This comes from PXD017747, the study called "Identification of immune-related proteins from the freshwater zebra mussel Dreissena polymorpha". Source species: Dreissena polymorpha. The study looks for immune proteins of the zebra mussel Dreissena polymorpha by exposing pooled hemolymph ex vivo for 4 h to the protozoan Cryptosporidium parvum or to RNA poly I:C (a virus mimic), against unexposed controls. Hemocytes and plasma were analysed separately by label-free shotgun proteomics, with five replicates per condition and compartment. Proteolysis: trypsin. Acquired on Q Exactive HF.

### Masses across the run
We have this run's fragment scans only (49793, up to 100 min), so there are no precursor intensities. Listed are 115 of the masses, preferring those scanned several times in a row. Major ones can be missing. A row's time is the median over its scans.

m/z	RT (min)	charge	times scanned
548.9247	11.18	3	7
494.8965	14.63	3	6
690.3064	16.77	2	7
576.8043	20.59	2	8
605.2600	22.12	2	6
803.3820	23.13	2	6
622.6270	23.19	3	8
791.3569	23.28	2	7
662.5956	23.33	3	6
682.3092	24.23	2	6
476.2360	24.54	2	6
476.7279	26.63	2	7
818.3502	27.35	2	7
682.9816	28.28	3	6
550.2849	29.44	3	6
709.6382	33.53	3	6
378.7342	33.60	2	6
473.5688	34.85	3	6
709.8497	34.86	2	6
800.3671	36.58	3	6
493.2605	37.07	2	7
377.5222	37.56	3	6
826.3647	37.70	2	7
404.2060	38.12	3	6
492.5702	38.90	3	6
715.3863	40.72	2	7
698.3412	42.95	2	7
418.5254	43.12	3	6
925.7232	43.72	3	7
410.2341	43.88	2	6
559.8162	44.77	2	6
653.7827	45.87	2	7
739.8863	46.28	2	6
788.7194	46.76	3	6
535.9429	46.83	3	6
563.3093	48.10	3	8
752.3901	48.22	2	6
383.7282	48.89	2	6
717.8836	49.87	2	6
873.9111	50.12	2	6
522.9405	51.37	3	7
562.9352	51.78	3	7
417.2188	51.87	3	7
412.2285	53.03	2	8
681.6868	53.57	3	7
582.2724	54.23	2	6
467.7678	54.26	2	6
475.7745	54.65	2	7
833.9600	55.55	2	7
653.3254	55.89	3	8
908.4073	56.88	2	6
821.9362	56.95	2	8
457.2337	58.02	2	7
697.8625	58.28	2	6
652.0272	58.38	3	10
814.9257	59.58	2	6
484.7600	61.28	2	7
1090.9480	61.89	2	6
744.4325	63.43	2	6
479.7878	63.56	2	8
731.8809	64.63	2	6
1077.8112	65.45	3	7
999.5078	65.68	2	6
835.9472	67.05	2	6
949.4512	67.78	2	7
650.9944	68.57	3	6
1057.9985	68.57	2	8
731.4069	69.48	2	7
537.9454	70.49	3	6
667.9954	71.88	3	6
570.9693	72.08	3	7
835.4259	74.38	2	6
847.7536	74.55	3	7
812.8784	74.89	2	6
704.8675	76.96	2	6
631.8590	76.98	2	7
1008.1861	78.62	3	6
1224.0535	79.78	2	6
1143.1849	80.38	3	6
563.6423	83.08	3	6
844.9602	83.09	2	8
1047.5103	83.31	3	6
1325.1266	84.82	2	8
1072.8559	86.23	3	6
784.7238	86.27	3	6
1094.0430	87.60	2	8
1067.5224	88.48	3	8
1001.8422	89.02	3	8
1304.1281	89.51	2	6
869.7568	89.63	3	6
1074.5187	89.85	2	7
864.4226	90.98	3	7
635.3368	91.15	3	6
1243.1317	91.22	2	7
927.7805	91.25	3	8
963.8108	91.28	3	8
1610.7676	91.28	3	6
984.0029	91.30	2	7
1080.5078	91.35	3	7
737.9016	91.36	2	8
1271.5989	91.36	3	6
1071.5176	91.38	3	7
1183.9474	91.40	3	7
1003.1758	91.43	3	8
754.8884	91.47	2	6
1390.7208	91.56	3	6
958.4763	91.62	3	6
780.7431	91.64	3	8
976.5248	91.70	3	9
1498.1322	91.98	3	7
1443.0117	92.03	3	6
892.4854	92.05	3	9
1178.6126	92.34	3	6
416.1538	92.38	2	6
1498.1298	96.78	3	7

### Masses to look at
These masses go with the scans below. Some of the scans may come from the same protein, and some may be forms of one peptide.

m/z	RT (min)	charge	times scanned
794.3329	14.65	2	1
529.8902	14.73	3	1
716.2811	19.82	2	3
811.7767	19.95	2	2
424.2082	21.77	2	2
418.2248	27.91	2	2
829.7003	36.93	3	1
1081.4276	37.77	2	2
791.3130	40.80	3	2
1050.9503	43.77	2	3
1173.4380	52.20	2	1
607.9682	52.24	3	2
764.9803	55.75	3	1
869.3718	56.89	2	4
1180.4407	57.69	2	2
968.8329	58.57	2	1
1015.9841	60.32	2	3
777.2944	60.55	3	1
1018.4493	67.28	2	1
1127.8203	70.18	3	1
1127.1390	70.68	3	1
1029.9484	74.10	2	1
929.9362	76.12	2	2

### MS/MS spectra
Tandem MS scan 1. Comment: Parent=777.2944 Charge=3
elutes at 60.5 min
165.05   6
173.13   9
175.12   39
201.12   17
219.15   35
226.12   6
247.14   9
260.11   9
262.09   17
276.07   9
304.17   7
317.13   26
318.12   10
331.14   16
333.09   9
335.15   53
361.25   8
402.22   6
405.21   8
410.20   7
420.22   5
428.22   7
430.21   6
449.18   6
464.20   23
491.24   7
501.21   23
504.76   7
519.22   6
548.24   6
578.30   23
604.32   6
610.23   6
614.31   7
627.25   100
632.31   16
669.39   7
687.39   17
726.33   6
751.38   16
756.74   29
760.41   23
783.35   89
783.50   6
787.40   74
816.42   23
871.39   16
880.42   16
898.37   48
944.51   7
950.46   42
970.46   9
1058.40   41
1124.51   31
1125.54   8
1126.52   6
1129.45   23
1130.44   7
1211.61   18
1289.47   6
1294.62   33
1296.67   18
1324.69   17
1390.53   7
Peak labels:
y1: 175.12
a2: 219.15
b2: 247.14
int. TC[Carbamidomethyl]: 262.09
int. C[Carbamidomethyl]D: 276.07
b3: 304.17
y2-NH3: 318.12
int. C[Carbamidomethyl]DG: 333.09
y2: 335.15
y3: 464.20
b5: 548.24
y4-NH3: 610.23
y4: 627.25
y5: 726.33
y6: 783.35
y7: 898.37
y8: 1058.40
y9: 1129.45
y10: 1289.47
y11: 1390.53
Putative peptide: VFGEDMTC[Carbamidomethyl]TC[Carbamidomethyl]AC[Carbamidomethyl]DGVYEC[Carbamidomethyl]R (prob. 0.99)
Source protein: Uncharacterized protein (DPMN_031324, A0A9D4RH80)

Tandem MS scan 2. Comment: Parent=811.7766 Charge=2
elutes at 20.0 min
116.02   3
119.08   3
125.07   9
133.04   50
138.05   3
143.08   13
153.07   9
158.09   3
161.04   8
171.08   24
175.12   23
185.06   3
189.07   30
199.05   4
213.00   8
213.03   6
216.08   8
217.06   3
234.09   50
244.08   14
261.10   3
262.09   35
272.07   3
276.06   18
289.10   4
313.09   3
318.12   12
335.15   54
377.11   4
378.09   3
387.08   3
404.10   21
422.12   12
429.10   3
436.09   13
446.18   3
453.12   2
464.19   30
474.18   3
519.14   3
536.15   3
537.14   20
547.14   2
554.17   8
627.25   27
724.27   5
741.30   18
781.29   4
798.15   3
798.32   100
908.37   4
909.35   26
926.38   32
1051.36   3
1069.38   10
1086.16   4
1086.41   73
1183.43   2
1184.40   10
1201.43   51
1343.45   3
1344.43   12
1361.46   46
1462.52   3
Peak labels:
a1: 133.04
y1-NH3: 158.09
y1: 175.12
a2: 234.09
b2-H2O: 244.08
int. C[Carbamidomethyl]Q-CO: 261.10
b2: 262.09
int. C[Carbamidomethyl]D: 276.06
int. C[Carbamidomethyl]Q: 289.10
y2-NH3: 318.12
y2: 335.15
int. TC[Carbamidomethyl]D: 377.11
b3-H2O: 404.10
b3: 422.12
int. C[Carbamidomethyl]DC[Carbamidomethyl]: 436.09
y3-H2O: 446.18
y3: 464.19
b4: 537.14
y4: 627.25
y5-NH3: 724.27
y5: 741.30
y6-NH3: 781.29
y6: 798.32
y7-H2O: 908.37
y7-NH3: 909.35
y7: 926.38
y8-NH3: 1069.38
y8: 1086.41
y9-H2O: 1183.43
y9-NH3: 1184.40
y9: 1201.43
y10-H2O: 1343.45
y10-NH3: 1344.43
y10: 1361.46
y11: 1462.52
Putative peptide: C[Carbamidomethyl]TC[Carbamidomethyl]DC[Carbamidomethyl]QGNYEC[Carbamidomethyl]R (prob. 0.99)
Source protein: Uncharacterized protein (DPMN_031324, A0A9D4RH80)

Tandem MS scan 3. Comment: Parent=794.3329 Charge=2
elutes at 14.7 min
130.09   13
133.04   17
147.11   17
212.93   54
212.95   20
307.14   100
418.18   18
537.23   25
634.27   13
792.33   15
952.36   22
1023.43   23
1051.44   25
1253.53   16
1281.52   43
Peak labels:
y1-NH3: 130.09
Imm-C(cam): 133.04
y1: 147.11
y2: 307.14
y3-H2O: 418.18
y4: 537.23
b7: 792.33
b8: 952.36
a9: 1023.43
b9: 1051.44
y11-H2O: 1253.53
b11: 1281.52
Putative peptide: RC[Carbamidomethyl]TSETGC[Carbamidomethyl]VTEC[Carbamidomethyl]K (prob. 0.99)
Source protein: Uncharacterized protein (DPMN_031324, A0A9D4RH80)

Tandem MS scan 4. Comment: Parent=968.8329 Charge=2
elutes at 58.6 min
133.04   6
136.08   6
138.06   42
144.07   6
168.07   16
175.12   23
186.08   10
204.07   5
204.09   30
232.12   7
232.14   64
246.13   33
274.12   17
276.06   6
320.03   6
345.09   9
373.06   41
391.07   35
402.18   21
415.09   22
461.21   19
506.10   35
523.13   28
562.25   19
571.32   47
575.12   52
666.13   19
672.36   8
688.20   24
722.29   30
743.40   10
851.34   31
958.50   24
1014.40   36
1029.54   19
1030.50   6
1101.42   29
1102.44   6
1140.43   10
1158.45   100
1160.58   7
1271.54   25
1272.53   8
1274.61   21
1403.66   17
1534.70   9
Peak labels:
Imm-C(cam): 133.04
Imm-Y: 136.08
y1: 175.12
y2: 232.14
int. C[Carbamidomethyl]L-CO: 246.13
int. C[Carbamidomethyl]L: 274.12
int. C[Carbamidomethyl]D: 276.06
b3-H2O: 373.06
b3: 391.07
y5: 461.21
b4: 506.10
int. SC[Carbamidomethyl]DC[Carbamidomethyl]: 523.13
y6: 562.25
b5: 666.13
y7: 722.29
y8: 851.34
y9: 1014.40
y10: 1101.42
y11-H2O: 1140.43
y11: 1158.45
y12: 1271.54
Putative peptide: C[Pyro-carbamidomethyl]SC[Carbamidomethyl]DC[Carbamidomethyl]LGSYEC[Carbamidomethyl]TGGDGR (prob. 0.75)
Source protein: Uncharacterized protein (DPMN_031324, A0A9D4RH80), if the peptide is right

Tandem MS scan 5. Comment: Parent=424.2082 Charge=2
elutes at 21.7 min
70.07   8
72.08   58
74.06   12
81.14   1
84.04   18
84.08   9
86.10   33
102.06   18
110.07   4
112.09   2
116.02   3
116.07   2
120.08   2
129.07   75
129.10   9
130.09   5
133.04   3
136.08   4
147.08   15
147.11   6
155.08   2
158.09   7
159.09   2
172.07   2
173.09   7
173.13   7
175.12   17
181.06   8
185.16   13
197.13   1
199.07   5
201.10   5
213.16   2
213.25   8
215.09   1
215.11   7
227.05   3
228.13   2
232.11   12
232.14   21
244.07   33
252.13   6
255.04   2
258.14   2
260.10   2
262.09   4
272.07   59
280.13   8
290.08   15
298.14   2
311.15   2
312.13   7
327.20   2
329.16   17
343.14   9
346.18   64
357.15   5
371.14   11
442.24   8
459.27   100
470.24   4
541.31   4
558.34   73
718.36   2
Peak labels:
Imm-V: 72.08
Imm-E-H2O: 84.04
Imm-L/I: 86.10
a1: 102.06
Imm-R-NH3: 112.09
Imm-C(cam): 133.04
y1-NH3: 158.09
y1: 175.12
int. VI-CO: 185.16
int. VI: 213.16
y2-NH3: 215.11
int. IN: 228.13
int. C[Carbamidomethyl]V-CO: 232.11
y2: 232.14
int. C[Carbamidomethyl]V: 260.10
a2: 262.09
b2-H2O: 272.07
b2: 290.08
int. VIN: 327.20
y3-NH3: 329.16
y3: 346.18
b3-H2O: 371.14
y4-NH3: 442.24
y4: 459.27
y5-NH3: 541.31
y5: 558.34
y6: 718.36
Putative peptide: EC[Carbamidomethyl]VINGR (prob. 0.99)
Source protein: Uncharacterized protein (DPMN_031324, A0A9D4RH80)

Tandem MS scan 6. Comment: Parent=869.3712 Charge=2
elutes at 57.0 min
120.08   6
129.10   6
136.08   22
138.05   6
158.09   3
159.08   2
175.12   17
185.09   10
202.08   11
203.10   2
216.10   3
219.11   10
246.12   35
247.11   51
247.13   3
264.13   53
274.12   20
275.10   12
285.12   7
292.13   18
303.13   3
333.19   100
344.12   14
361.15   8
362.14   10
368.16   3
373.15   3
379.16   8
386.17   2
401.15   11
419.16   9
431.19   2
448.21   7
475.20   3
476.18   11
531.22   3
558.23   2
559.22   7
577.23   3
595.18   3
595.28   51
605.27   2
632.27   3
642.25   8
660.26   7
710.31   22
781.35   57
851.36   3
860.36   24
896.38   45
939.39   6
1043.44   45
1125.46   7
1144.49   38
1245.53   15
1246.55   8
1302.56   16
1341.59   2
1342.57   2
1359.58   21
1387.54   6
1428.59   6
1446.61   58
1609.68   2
Peak labels:
Imm-F: 120.08
Imm-Y: 136.08
y1-NH3: 158.09
int. GT: 159.08
y1: 175.12
int. TT-H2O: 185.09
int. SGG: 202.08
int. TT: 203.10
int. GGT: 216.10
a2: 264.13
b2-H2O: 274.12
b2-NH3: 275.10
b2: 292.13
int. SGGT: 303.13
y3: 333.19
b3-H2O: 361.15
b3-NH3: 362.14
b3: 379.16
b4-NH3: 419.16
y4-NH3: 431.19
y4: 448.21
b5-H2O: 475.20
b5-NH3: 476.18
b6-NH3: 577.23
y5: 595.28
y6: 710.31
y7: 781.35
p-H2O++: 860.36
y8: 896.38
y9: 1043.44
b11-H2O: 1125.46
y10: 1144.49
y11: 1245.53
y12: 1302.56
y13: 1359.58
b13-H2O: 1387.54
y14-H2O: 1428.59
y14: 1446.61
y15: 1609.68
Putative peptide: QYSGGTTFDADFDGTR (prob. 0.99)
Source protein: Uncharacterized protein (DPMN_031324, A0A9D4RH80)

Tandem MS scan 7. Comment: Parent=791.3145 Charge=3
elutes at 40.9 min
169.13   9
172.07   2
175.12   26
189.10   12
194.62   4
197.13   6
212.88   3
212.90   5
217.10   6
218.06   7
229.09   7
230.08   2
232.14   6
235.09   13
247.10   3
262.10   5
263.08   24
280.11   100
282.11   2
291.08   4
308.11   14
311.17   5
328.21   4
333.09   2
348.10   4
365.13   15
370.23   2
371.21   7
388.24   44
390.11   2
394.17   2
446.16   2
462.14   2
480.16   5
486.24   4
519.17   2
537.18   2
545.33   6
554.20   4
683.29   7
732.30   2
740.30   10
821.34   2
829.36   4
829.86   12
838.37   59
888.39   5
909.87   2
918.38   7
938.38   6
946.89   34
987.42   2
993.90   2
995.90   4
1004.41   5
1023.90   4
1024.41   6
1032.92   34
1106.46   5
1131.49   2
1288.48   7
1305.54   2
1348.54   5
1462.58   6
Peak labels:
int. PV-CO: 169.13
y1: 175.12
y3++: 194.62
int. PV: 197.13
int. GC[Carbamidomethyl]: 218.06
int. GDG: 230.08
a2: 280.11
b2: 308.11
int. PVN: 311.17
int. DGC[Carbamidomethyl]: 333.09
b3: 365.13
y3-H2O: 370.23
y3-NH3: 371.21
y3: 388.24
int. GDGC[Carbamidomethyl]: 390.11
b4-H2O: 462.14
b4: 480.16
y4-NH3: 486.24
b5-H2O: 519.17
b5: 537.18
y11++: 683.29
y12++: 740.30
y14-H2O++: 829.36
y14-NH3++: 829.86
y14++: 838.37
y7-NH3: 888.39
y15-NH3++: 909.87
y15++: 918.38
y16-NH3++: 938.38
y16++: 946.89
y17++: 1004.41
y18-NH3++: 1024.41
y18++: 1032.92
y19++: 1106.46
y9-NH3: 1131.49
y11-NH3: 1348.54
y12-NH3: 1462.58
Putative peptide: C[Carbamidomethyl]FGDGC[Carbamidomethyl]PVNGC[Carbamidomethyl]NEC[Carbamidomethyl]EIDGRR (prob. 0.99)
Source protein: Uncharacterized protein (DPMN_031324, A0A9D4RH80)

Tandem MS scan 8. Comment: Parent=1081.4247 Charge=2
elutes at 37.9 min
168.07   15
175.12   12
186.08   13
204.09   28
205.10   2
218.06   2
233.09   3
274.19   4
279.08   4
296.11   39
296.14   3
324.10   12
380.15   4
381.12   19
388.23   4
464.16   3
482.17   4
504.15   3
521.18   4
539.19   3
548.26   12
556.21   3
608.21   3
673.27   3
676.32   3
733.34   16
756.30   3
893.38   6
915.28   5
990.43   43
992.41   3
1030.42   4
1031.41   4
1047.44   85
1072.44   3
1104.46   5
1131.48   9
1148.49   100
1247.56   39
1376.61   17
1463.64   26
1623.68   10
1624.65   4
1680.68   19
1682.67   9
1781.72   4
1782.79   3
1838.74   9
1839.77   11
Peak labels:
y1: 175.12
int. GC[Carbamidomethyl]: 218.06
y2: 274.19
a2: 296.11
b2: 324.10
b3: 381.12
y3: 388.23
b4-H2O: 464.16
b4: 482.17
b5-H2O: 521.18
b5: 539.19
y4: 548.26
y5: 676.32
y6: 733.34
y7: 893.38
b8: 915.28
y8: 990.43
y18-H2O++: 992.41
y9-NH3: 1030.42
y9: 1047.44
y10-NH3: 1131.48
y10: 1148.49
y11: 1247.56
y12: 1376.61
y13: 1463.64
y14: 1623.68
y15: 1680.68
y16: 1781.72
y17: 1838.74
Putative peptide: C[Carbamidomethyl]YGTGC[Carbamidomethyl]SEVTGPC[Carbamidomethyl]GQC[Carbamidomethyl]NVR (prob. 0.90)
Source protein: Uncharacterized protein (DPMN_031324, A0A9D4RH80)

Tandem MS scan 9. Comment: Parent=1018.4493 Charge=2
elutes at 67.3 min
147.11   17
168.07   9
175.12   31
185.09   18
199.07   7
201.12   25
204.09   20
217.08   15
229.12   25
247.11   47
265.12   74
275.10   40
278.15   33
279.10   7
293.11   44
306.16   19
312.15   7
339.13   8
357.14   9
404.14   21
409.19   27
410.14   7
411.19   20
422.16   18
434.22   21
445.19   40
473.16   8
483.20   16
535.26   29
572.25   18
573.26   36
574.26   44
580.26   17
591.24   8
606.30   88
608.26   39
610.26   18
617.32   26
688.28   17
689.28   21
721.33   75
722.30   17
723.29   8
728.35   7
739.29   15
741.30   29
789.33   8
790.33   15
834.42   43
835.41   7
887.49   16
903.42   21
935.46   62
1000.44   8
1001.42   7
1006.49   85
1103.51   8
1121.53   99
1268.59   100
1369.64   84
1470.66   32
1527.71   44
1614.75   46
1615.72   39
Peak labels:
y1: 175.12
int. ES-H2O: 199.07
int. LD-CO: 201.12
int. ES: 217.08
int. LD: 229.12
a2: 265.12
b2-H2O: 275.10
b2: 293.11
y2: 306.16
b3-H2O: 404.14
b3: 422.16
y3: 434.22
y4: 535.26
y5: 606.30
y6: 721.33
y7: 834.42
y8: 935.46
y9: 1006.49
y10-H2O: 1103.51
y10: 1121.53
y11: 1268.59
y12: 1369.64
y14: 1527.71
y15: 1614.75
Putative peptide: EYESGTTFDATLDATQMR (prob. 0.99)
Source protein: Uncharacterized protein (DPMN_031324, A0A9D4RH80)

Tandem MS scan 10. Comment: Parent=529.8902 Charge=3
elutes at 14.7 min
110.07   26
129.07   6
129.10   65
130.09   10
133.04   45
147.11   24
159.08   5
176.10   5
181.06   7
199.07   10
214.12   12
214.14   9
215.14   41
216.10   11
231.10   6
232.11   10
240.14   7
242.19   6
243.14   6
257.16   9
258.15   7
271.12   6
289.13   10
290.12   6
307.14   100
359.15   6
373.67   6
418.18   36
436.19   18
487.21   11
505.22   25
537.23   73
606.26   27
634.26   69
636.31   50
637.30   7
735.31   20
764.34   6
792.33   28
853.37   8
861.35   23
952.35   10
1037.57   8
Same neutral mass as scan 3, in a different charge state and at about the same time. Shared peaks include scan 3's b7, b8, y1, y2 and y4.
Peak labels:
y1-H2O: 129.10
y1-NH3: 130.09
Imm-C(cam): 133.04
y1: 147.11
int. TG: 159.08
int. ET: 231.10
y2-H2O: 289.13
y2-NH3: 290.12
y2: 307.14
b6-H2O++: 359.15
y3-H2O: 418.18
y3: 436.19
b4-H2O: 487.21
b4: 505.22
y4: 537.23
a5: 606.26
b5: 634.26
y5: 636.31
b6: 735.31
a7: 764.34
b7: 792.33
y7: 853.37
b8: 952.35
Putative peptide: RC[Carbamidomethyl]TSETGC[Carbamidomethyl]VTEC[Carbamidomethyl]K (prob. 0.99)
Source protein: Uncharacterized protein (DPMN_031324, A0A9D4RH80)

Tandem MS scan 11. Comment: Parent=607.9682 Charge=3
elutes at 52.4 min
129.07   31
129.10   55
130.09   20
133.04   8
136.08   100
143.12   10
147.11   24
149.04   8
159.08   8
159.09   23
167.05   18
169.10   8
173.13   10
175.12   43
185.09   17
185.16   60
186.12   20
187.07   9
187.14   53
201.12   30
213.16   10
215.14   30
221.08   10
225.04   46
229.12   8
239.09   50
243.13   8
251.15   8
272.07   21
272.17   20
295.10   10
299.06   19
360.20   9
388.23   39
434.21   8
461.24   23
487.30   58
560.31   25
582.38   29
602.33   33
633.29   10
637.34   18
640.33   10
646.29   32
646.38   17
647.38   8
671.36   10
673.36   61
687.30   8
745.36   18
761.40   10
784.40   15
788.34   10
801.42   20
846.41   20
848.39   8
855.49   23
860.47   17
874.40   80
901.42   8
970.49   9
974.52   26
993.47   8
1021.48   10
Peak labels:
Imm-Y: 136.08
y1: 175.12
y4: 388.23
b3: 434.21
y5: 487.30
y6: 602.33
b5: 646.29
y7: 673.36
b6: 745.36
y8-NH3: 784.40
y8: 801.42
a7: 846.41
b7: 874.40
a8: 993.47
b8: 1021.48
Putative peptide: YNRPDVEFQADVGGVR (prob. 0.99)
Source protein: Uncharacterized protein (DPMN_031324, A0A9D4RH80)

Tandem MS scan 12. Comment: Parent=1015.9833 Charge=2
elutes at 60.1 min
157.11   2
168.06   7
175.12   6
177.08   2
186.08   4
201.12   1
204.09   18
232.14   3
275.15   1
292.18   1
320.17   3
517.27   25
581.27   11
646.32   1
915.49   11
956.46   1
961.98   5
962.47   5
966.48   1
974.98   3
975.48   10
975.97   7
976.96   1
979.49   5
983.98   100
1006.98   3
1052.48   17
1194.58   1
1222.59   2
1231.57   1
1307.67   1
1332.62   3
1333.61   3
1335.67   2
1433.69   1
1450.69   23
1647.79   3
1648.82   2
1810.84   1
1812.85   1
Peak labels:
y1-H2O: 157.11
y1: 175.12
a2: 292.18
b2: 320.17
y5-CH4SO: 517.27
y5: 581.27
y9-CH4SO: 915.49
y9-NH3: 962.47
y9: 979.49
p-CH4SO++: 983.98
p-H2O++: 1006.98
b10: 1052.48
a12: 1194.58
b12: 1222.59
a13: 1307.67
b13: 1335.67
b14: 1450.69
y17-CH4SO: 1647.79
Putative peptide: RYPGGSTAFDAVIDGTTM[Oxidation]R (prob. 0.90)
Source protein: Uncharacterized protein (DPMN_031324, A0A9D4RH80)

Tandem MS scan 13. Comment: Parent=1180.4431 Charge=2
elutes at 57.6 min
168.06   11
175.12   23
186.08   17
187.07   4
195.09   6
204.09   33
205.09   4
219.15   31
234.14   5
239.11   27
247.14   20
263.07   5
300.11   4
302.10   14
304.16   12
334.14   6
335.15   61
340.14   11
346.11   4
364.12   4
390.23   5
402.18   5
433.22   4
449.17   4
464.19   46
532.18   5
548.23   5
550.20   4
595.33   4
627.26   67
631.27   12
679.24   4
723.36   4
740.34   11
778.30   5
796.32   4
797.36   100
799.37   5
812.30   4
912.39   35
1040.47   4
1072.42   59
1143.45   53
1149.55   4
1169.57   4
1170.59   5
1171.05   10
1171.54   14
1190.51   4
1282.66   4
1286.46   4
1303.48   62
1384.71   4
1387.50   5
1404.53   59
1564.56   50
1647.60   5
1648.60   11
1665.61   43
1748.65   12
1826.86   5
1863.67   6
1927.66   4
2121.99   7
Peak labels: no ion series assigned
Putative peptide: no reliable match

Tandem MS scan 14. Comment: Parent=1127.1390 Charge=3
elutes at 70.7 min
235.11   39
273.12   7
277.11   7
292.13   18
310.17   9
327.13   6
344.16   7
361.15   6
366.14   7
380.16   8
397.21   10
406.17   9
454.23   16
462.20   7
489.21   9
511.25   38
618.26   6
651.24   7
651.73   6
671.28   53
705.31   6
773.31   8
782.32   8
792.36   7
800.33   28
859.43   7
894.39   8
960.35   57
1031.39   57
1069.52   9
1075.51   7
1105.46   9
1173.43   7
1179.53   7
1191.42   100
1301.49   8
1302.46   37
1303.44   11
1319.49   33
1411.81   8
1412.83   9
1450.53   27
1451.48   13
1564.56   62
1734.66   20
Peak labels:
b2: 235.11
int. GNT: 273.12
b3: 292.13
y2: 310.17
int. NTQ: 344.16
y3: 397.21
b4: 406.17
y4: 454.23
b5-H2O: 489.21
y5: 511.25
b6-NH3: 618.26
y11-H2O++: 651.24
y11-NH3++: 651.73
y6: 671.28
y7-H2O: 782.32
y7: 800.33
y8: 960.35
y9: 1031.39
y10-H2O: 1173.43
y10: 1191.42
y11-H2O: 1301.49
y11-NH3: 1302.46
y11: 1319.49
y12: 1450.53
y13: 1564.56
y15: 1734.66
Putative peptide: YAGNTQFEIFHSSYGINMQC[Carbamidomethyl]AC[Carbamidomethyl]EC[Carbamidomethyl]GGSYK (prob. 0.99)
Source protein: Uncharacterized protein (DPMN_031324, A0A9D4RH80)

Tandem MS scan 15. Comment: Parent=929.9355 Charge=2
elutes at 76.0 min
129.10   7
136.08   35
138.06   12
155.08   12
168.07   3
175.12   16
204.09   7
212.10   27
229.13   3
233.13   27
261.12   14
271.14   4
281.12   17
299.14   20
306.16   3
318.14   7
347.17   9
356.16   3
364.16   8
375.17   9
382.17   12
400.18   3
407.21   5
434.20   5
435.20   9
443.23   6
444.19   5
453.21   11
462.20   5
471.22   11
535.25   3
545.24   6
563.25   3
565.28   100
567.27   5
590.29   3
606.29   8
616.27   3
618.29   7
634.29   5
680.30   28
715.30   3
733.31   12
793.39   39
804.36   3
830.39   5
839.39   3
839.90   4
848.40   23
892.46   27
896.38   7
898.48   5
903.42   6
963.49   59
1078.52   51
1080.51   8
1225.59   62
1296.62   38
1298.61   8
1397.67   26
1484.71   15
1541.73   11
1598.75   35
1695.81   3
Peak labels:
Imm-Y: 136.08
int. PG: 155.08
y1: 175.12
int. PGG: 212.10
a2: 233.13
b2: 261.12
int. PGGS: 299.14
y2: 306.16
b3: 318.14
a4: 347.17
b4: 375.17
int. PGGST: 400.18
y3: 407.21
a5: 434.20
b5-H2O: 444.19
b5: 462.20
int. PGGSTA: 471.22
a6: 535.25
b6-H2O: 545.24
b6: 563.25
y5: 565.28
a7: 606.29
b7-H2O: 616.27
b7: 634.29
y6: 680.30
y7: 793.39
y17-H2O++: 839.39
y17++: 848.40
y8: 892.46
b9: 896.38
y9: 963.49
y10: 1078.52
y11: 1225.59
y12: 1296.62
y13: 1397.67
y14: 1484.71
y15: 1541.73
y16: 1598.75
y17: 1695.81
Putative peptide: YPGGSTAFDAVIDGTTMR (prob. 0.99)
Source protein: Uncharacterized protein (DPMN_031324, A0A9D4RH80)

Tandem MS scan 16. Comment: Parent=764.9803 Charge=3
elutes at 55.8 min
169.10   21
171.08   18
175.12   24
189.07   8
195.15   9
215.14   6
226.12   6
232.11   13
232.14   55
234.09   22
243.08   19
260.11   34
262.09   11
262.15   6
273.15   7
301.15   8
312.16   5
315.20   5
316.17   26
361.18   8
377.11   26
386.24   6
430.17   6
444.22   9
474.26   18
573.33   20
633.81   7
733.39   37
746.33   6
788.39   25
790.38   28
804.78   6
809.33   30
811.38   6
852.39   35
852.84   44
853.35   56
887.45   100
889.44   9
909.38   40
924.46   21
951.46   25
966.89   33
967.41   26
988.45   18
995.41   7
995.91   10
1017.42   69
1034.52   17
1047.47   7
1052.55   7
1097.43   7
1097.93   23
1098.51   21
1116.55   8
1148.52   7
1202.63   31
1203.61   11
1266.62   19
Peak labels:
y1: 175.12
a2: 232.11
y2: 232.14
int. C[Carbamidomethyl]T-CO: 234.09
b2: 260.11
int. C[Carbamidomethyl]T: 262.09
y3: 361.18
int. C[Carbamidomethyl]TD: 377.11
y8++: 444.22
y4: 474.26
y5: 573.33
y7: 790.38
y14++: 809.33
y15++: 852.84
y8: 887.45
y16++: 909.38
y17++: 966.89
y18++: 1017.42
y9: 1047.47
y19++: 1097.43
y10: 1148.52
Putative peptide: VC[Carbamidomethyl]TDLSGC[Carbamidomethyl]TETC[Carbamidomethyl]PGC[Carbamidomethyl]VIEGR with a sodium ion in place of a proton (+21.982 Da); the site is not settled (prob. 0.90)
Source protein: Uncharacterized protein (DPMN_031324, A0A9D4RH80)

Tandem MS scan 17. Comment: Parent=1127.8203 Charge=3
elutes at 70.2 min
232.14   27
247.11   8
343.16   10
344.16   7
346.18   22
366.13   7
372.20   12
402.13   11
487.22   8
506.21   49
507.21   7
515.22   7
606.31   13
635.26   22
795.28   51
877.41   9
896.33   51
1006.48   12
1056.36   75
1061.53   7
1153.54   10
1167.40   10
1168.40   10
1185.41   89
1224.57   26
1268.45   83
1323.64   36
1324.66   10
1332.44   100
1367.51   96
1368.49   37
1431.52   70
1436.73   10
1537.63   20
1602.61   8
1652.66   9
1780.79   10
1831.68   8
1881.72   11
Peak labels:
y2: 232.14
int. VM[Oxidation]: 247.11
int. LND: 343.16
y3: 346.18
b3: 372.20
int. NDDG: 402.13
y4: 506.21
b5: 606.31
y5: 635.26
y6: 795.28
y7: 896.33
b9: 1006.48
y8: 1056.36
b10: 1153.54
y9-H2O: 1167.40
y9-NH3: 1168.40
y9: 1185.41
b11: 1224.57
y10-CH4SO: 1268.45
b12: 1323.64
y10: 1332.44
y11-CH4SO: 1367.51
y11: 1431.52
b13: 1436.73
y15: 1831.68
y16-CH4SO: 1881.72
Putative peptide: GKWYAGNTQFAVLNDDGIVM[Oxidation]EC[Carbamidomethyl]TC[Carbamidomethyl]EC[Carbamidomethyl]NGR (prob. 0.99)
Source protein: Uncharacterized protein (DPMN_031324, A0A9D4RH80)

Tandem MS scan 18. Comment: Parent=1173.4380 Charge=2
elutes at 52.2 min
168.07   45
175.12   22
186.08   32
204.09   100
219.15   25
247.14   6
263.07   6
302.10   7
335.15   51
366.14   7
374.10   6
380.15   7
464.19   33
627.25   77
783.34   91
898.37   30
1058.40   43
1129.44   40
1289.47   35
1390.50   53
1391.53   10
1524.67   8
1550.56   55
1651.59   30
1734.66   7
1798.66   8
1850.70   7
Against scan 1, this peptide measures about 16.00 Da heavier. The peaks in common include that scan's y3, y4, y6, y7, y8, y9, y10 and y11.
Peak labels:
y1: 175.12
a2: 219.15
b2: 247.14
int. DM[Oxidation]: 263.07
int. GED: 302.10
y2: 335.15
y3: 464.19
y4: 627.25
y6: 783.34
y7: 898.37
y8: 1058.40
y9: 1129.44
y10: 1289.47
y11: 1390.50
y12: 1550.56
y13: 1651.59
Putative peptide: VFGEDM[Oxidation]TC[Carbamidomethyl]TC[Carbamidomethyl]AC[Carbamidomethyl]DGVYEC[Carbamidomethyl]R (prob. 0.99)
Source protein: Uncharacterized protein (DPMN_031324, A0A9D4RH80)

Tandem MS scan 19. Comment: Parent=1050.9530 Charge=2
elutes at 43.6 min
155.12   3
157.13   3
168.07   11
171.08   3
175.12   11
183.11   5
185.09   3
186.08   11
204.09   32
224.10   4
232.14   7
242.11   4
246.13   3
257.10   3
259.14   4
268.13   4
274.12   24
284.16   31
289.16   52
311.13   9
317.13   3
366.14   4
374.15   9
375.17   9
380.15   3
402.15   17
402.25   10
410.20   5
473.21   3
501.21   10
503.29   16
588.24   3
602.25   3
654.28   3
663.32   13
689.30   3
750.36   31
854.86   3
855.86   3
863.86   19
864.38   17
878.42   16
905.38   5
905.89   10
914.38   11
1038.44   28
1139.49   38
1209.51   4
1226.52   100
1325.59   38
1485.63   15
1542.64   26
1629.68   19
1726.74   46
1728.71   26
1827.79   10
Peak labels:
y1: 175.12
int. PS: 185.09
int. PSG-H2O: 224.10
y2: 232.14
int. PSG: 242.11
a2: 246.13
b2: 274.12
y3: 289.16
int. GC[Carbamidomethyl]V: 317.13
b3: 375.17
y4: 402.25
int. PSGC[Carbamidomethyl]V: 501.21
y5: 503.29
int. PSGC[Carbamidomethyl]VS: 588.24
y6: 663.32
y7: 750.36
y16-H2O++: 854.86
y16++: 863.86
y8: 878.42
y17-H2O++: 905.38
y17-NH3++: 905.89
y17++: 914.38
y9: 1038.44
y10: 1139.49
y11-NH3: 1209.51
y11: 1226.52
y12: 1325.59
y13: 1485.63
y14: 1542.64
y15: 1629.68
y16: 1726.74
y17: 1827.79
Putative peptide: LC[Carbamidomethyl]TPSGC[Carbamidomethyl]VSTC[Carbamidomethyl]QSC[Carbamidomethyl]TIGGR (prob. 0.99)
Source protein: Uncharacterized protein (DPMN_031324, A0A9D4RH80)

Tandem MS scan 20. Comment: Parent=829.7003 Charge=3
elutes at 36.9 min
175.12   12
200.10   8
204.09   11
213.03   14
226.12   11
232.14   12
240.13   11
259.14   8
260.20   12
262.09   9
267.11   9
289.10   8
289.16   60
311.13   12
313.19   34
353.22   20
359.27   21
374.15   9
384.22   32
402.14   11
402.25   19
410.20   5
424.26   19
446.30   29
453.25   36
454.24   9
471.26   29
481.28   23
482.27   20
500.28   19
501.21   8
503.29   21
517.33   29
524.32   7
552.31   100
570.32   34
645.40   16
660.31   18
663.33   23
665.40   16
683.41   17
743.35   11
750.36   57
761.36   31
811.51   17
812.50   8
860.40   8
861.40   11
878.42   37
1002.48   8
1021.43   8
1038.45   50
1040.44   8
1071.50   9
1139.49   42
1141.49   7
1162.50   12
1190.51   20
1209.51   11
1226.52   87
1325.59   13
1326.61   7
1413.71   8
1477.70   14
Relative to scan 19, the neutral mass is about 386.19 Da heavier. The peaks in common include scan 19's y5, y6, y7, y8, y9, y10, y11 and y12. Moved by the same mass: scan 19's b2 to 660.31 (b6 here), b3 to 761.36 (b7 here).
Peak labels:
y1: 175.12
y2: 232.14
int. C[Carbamidomethyl]T: 262.09
int. C[Carbamidomethyl]Q: 289.10
y3: 289.16
int. PSGC[Carbamidomethyl]: 402.14
y4: 402.25
b5-H2O: 482.27
b5: 500.28
int. PSGC[Carbamidomethyl]V: 501.21
y5: 503.29
b6: 660.31
y6: 663.33
b7-H2O: 743.35
y7: 750.36
b7: 761.36
y8-H2O: 860.40
y8-NH3: 861.40
y8: 878.42
y9-NH3: 1021.43
y9: 1038.45
y10: 1139.49
b11: 1162.50
y11: 1226.52
y12: 1325.59
Putative peptide: GSNKLC[Carbamidomethyl]TPSGC[Carbamidomethyl]VSTC[Carbamidomethyl]QSC[Carbamidomethyl]TIGGR (prob. 0.99)
Source protein: Uncharacterized protein (DPMN_031324, A0A9D4RH80)

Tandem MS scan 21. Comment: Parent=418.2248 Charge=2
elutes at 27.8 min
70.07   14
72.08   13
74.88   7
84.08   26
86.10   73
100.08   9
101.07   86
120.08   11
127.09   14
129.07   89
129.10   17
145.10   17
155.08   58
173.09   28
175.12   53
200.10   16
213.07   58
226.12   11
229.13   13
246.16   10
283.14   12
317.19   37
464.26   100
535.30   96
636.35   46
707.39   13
Peak labels:
a2: 101.07
Imm-F: 120.08
b2: 129.07
int. AT-CO: 145.10
int. AT-H2O: 155.08
int. AT: 173.09
y1: 175.12
b3: 200.10
y2-NH3: 229.13
y2: 246.16
b4-H2O: 283.14
y3: 317.19
y4: 464.26
y5: 535.30
y6: 636.35
y7: 707.39
Putative peptide: GAATAFAAR (prob. 0.99)
Source protein: Uncharacterized protein (DPMN_031324, A0A9D4RH80)

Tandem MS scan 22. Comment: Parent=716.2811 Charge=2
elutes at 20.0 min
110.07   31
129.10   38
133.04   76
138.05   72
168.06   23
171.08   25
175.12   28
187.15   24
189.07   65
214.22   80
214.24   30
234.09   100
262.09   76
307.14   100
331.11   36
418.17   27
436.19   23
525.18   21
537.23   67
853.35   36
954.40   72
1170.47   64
Relative to scan 10, the neutral mass is about 156.10 Da lighter. Recurring here: that scan's y2, y3, y4 and y7.
Peak labels:
y1-H2O: 129.10
a1: 133.04
a2: 234.09
b2: 262.09
y2: 307.14
b3-H2O: 331.11
y3-H2O: 418.17
y3: 436.19
y4: 537.23
y7: 853.35
y8: 954.40
y10: 1170.47
Putative peptide: C[Carbamidomethyl]TSETGC[Carbamidomethyl]VTEC[Carbamidomethyl]K (prob. 0.99)
Source protein: Uncharacterized protein (DPMN_031324, A0A9D4RH80)

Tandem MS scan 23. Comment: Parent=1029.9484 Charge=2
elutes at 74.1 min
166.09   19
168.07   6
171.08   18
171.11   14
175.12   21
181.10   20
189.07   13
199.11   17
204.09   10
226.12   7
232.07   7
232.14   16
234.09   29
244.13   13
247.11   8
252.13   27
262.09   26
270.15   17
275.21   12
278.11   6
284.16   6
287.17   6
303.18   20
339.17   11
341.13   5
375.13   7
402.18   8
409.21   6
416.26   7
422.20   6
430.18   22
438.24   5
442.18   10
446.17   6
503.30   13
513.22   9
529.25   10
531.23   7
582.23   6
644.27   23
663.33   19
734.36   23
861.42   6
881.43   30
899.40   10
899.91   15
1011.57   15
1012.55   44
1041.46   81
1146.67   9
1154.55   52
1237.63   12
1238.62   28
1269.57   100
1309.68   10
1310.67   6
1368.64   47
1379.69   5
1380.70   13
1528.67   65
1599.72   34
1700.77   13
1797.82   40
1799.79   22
Peak labels:
int. TP-CO: 171.11
y1: 175.12
int. TP-H2O: 181.10
int. TP: 199.11
int. AC[Carbamidomethyl]: 232.07
y2: 232.14
a2: 234.09
int. PTA-H2O: 252.13
b2: 262.09
int. PTA: 270.15
y3: 303.18
b3-H2O: 341.13
int. C[Carbamidomethyl]VD: 375.13
y4: 416.26
int. PTAC[Carbamidomethyl]: 430.18
int. AC[Carbamidomethyl]VD: 446.17
y5: 503.30
b5-H2O: 513.22
int. PTAC[Carbamidomethyl]V: 529.25
b5: 531.23
int. PTAC[Carbamidomethyl]VD: 644.27
y6: 663.33
y7: 734.36
y8: 881.43
y16++: 899.40
y16++ 13C: 899.91
y9: 1041.46
y10: 1154.55
y11: 1269.57
y12: 1368.64
y13: 1528.67
y14: 1599.72
y15: 1700.77
y16: 1797.82
Putative peptide: C[Carbamidomethyl]TPTAC[Carbamidomethyl]VDIC[Carbamidomethyl]FAC[Carbamidomethyl]SIAGR (prob. 0.99)
Source protein: Uncharacterized protein (DPMN_031324, A0A9D4RH80)

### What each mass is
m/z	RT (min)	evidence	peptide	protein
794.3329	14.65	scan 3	RC[Carbamidomethyl]TSETGC[Carbamidomethyl]VTEC[Carbamidomethyl]K	Uncharacterized protein (A0A9D4RH80)
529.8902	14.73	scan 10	RC[Carbamidomethyl]TSETGC[Carbamidomethyl]VTEC[Carbamidomethyl]K	Uncharacterized protein (A0A9D4RH80)
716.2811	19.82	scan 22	C[Carbamidomethyl]TSETGC[Carbamidomethyl]VTEC[Carbamidomethyl]K	Uncharacterized protein (A0A9D4RH80)
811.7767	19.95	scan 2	C[Carbamidomethyl]TC[Carbamidomethyl]DC[Carbamidomethyl]QGNYEC[Carbamidomethyl]R	Uncharacterized protein (A0A9D4RH80)
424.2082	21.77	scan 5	EC[Carbamidomethyl]VINGR	Uncharacterized protein (A0A9D4RH80)
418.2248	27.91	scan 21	GAATAFAAR	Uncharacterized protein (A0A9D4RH80)
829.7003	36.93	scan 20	GSNKLC[Carbamidomethyl]TPSGC[Carbamidomethyl]VSTC[Carbamidomethyl]QSC[Carbamidomethyl]TIGGR	Uncharacterized protein (A0A9D4RH80)
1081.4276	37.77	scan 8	C[Carbamidomethyl]YGTGC[Carbamidomethyl]SEVTGPC[Carbamidomethyl]GQC[Carbamidomethyl]NVR	Uncharacterized protein (A0A9D4RH80)
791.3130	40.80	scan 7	C[Carbamidomethyl]FGDGC[Carbamidomethyl]PVNGC[Carbamidomethyl]NEC[Carbamidomethyl]EIDGRR	Uncharacterized protein (A0A9D4RH80)
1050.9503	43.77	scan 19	LC[Carbamidomethyl]TPSGC[Carbamidomethyl]VSTC[Carbamidomethyl]QSC[Carbamidomethyl]TIGGR	Uncharacterized protein (A0A9D4RH80)
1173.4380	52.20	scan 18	VFGEDM[Oxidation]TC[Carbamidomethyl]TC[Carbamidomethyl]AC[Carbamidomethyl]DGVYEC[Carbamidomethyl]R	Uncharacterized protein (A0A9D4RH80)
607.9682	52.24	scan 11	YNRPDVEFQADVGGVR	Uncharacterized protein (A0A9D4RH80)
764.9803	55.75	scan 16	VC[Carbamidomethyl]TDLSGC[Carbamidomethyl]TETC[Carbamidomethyl]PGC[Carbamidomethyl]VIEGR with a sodium ion in place of a proton (+21.982 Da); the site is not settled	Uncharacterized protein (A0A9D4RH80)
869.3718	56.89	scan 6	QYSGGTTFDADFDGTR	Uncharacterized protein (A0A9D4RH80)
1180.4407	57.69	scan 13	unlabelled	-
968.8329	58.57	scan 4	C[Pyro-carbamidomethyl]SC[Carbamidomethyl]DC[Carbamidomethyl]LGSYEC[Carbamidomethyl]TGGDGR (uncertain)	Uncharacterized protein (A0A9D4RH80), if the peptide is right
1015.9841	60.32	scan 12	RYPGGSTAFDAVIDGTTM[Oxidation]R	Uncharacterized protein (A0A9D4RH80)
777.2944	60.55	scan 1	VFGEDMTC[Carbamidomethyl]TC[Carbamidomethyl]AC[Carbamidomethyl]DGVYEC[Carbamidomethyl]R	Uncharacterized protein (A0A9D4RH80)
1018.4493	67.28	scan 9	EYESGTTFDATLDATQMR	Uncharacterized protein (A0A9D4RH80)
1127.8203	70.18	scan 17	GKWYAGNTQFAVLNDDGIVM[Oxidation]EC[Carbamidomethyl]TC[Carbamidomethyl]EC[Carbamidomethyl]NGR	Uncharacterized protein (A0A9D4RH80)
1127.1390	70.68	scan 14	YAGNTQFEIFHSSYGINMQC[Carbamidomethyl]AC[Carbamidomethyl]EC[Carbamidomethyl]GGSYK	Uncharacterized protein (A0A9D4RH80)
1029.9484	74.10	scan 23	C[Carbamidomethyl]TPTAC[Carbamidomethyl]VDIC[Carbamidomethyl]FAC[Carbamidomethyl]SIAGR	Uncharacterized protein (A0A9D4RH80)
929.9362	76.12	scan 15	YPGGSTAFDAVIDGTTMR	Uncharacterized protein (A0A9D4RH80)

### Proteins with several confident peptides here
- Scans 1, 2, 3, 5, 6, 7, 8, 9, 10, 11, 12, 14, 15, 16, 17, 18, 19, 20, 21, 22 and 23: 19 peptides of Uncharacterized protein (DPMN_031324, A0A9D4RH80). These scans cover residues 1672-1684, 1695-1722, 1747-1765, 1783-1869, 1902-1908, 1910-1925, 1944-1963, 1965-1993, 2003-2022 and 2059-2106 of its 3067 residues. Scan 4 may belong here too.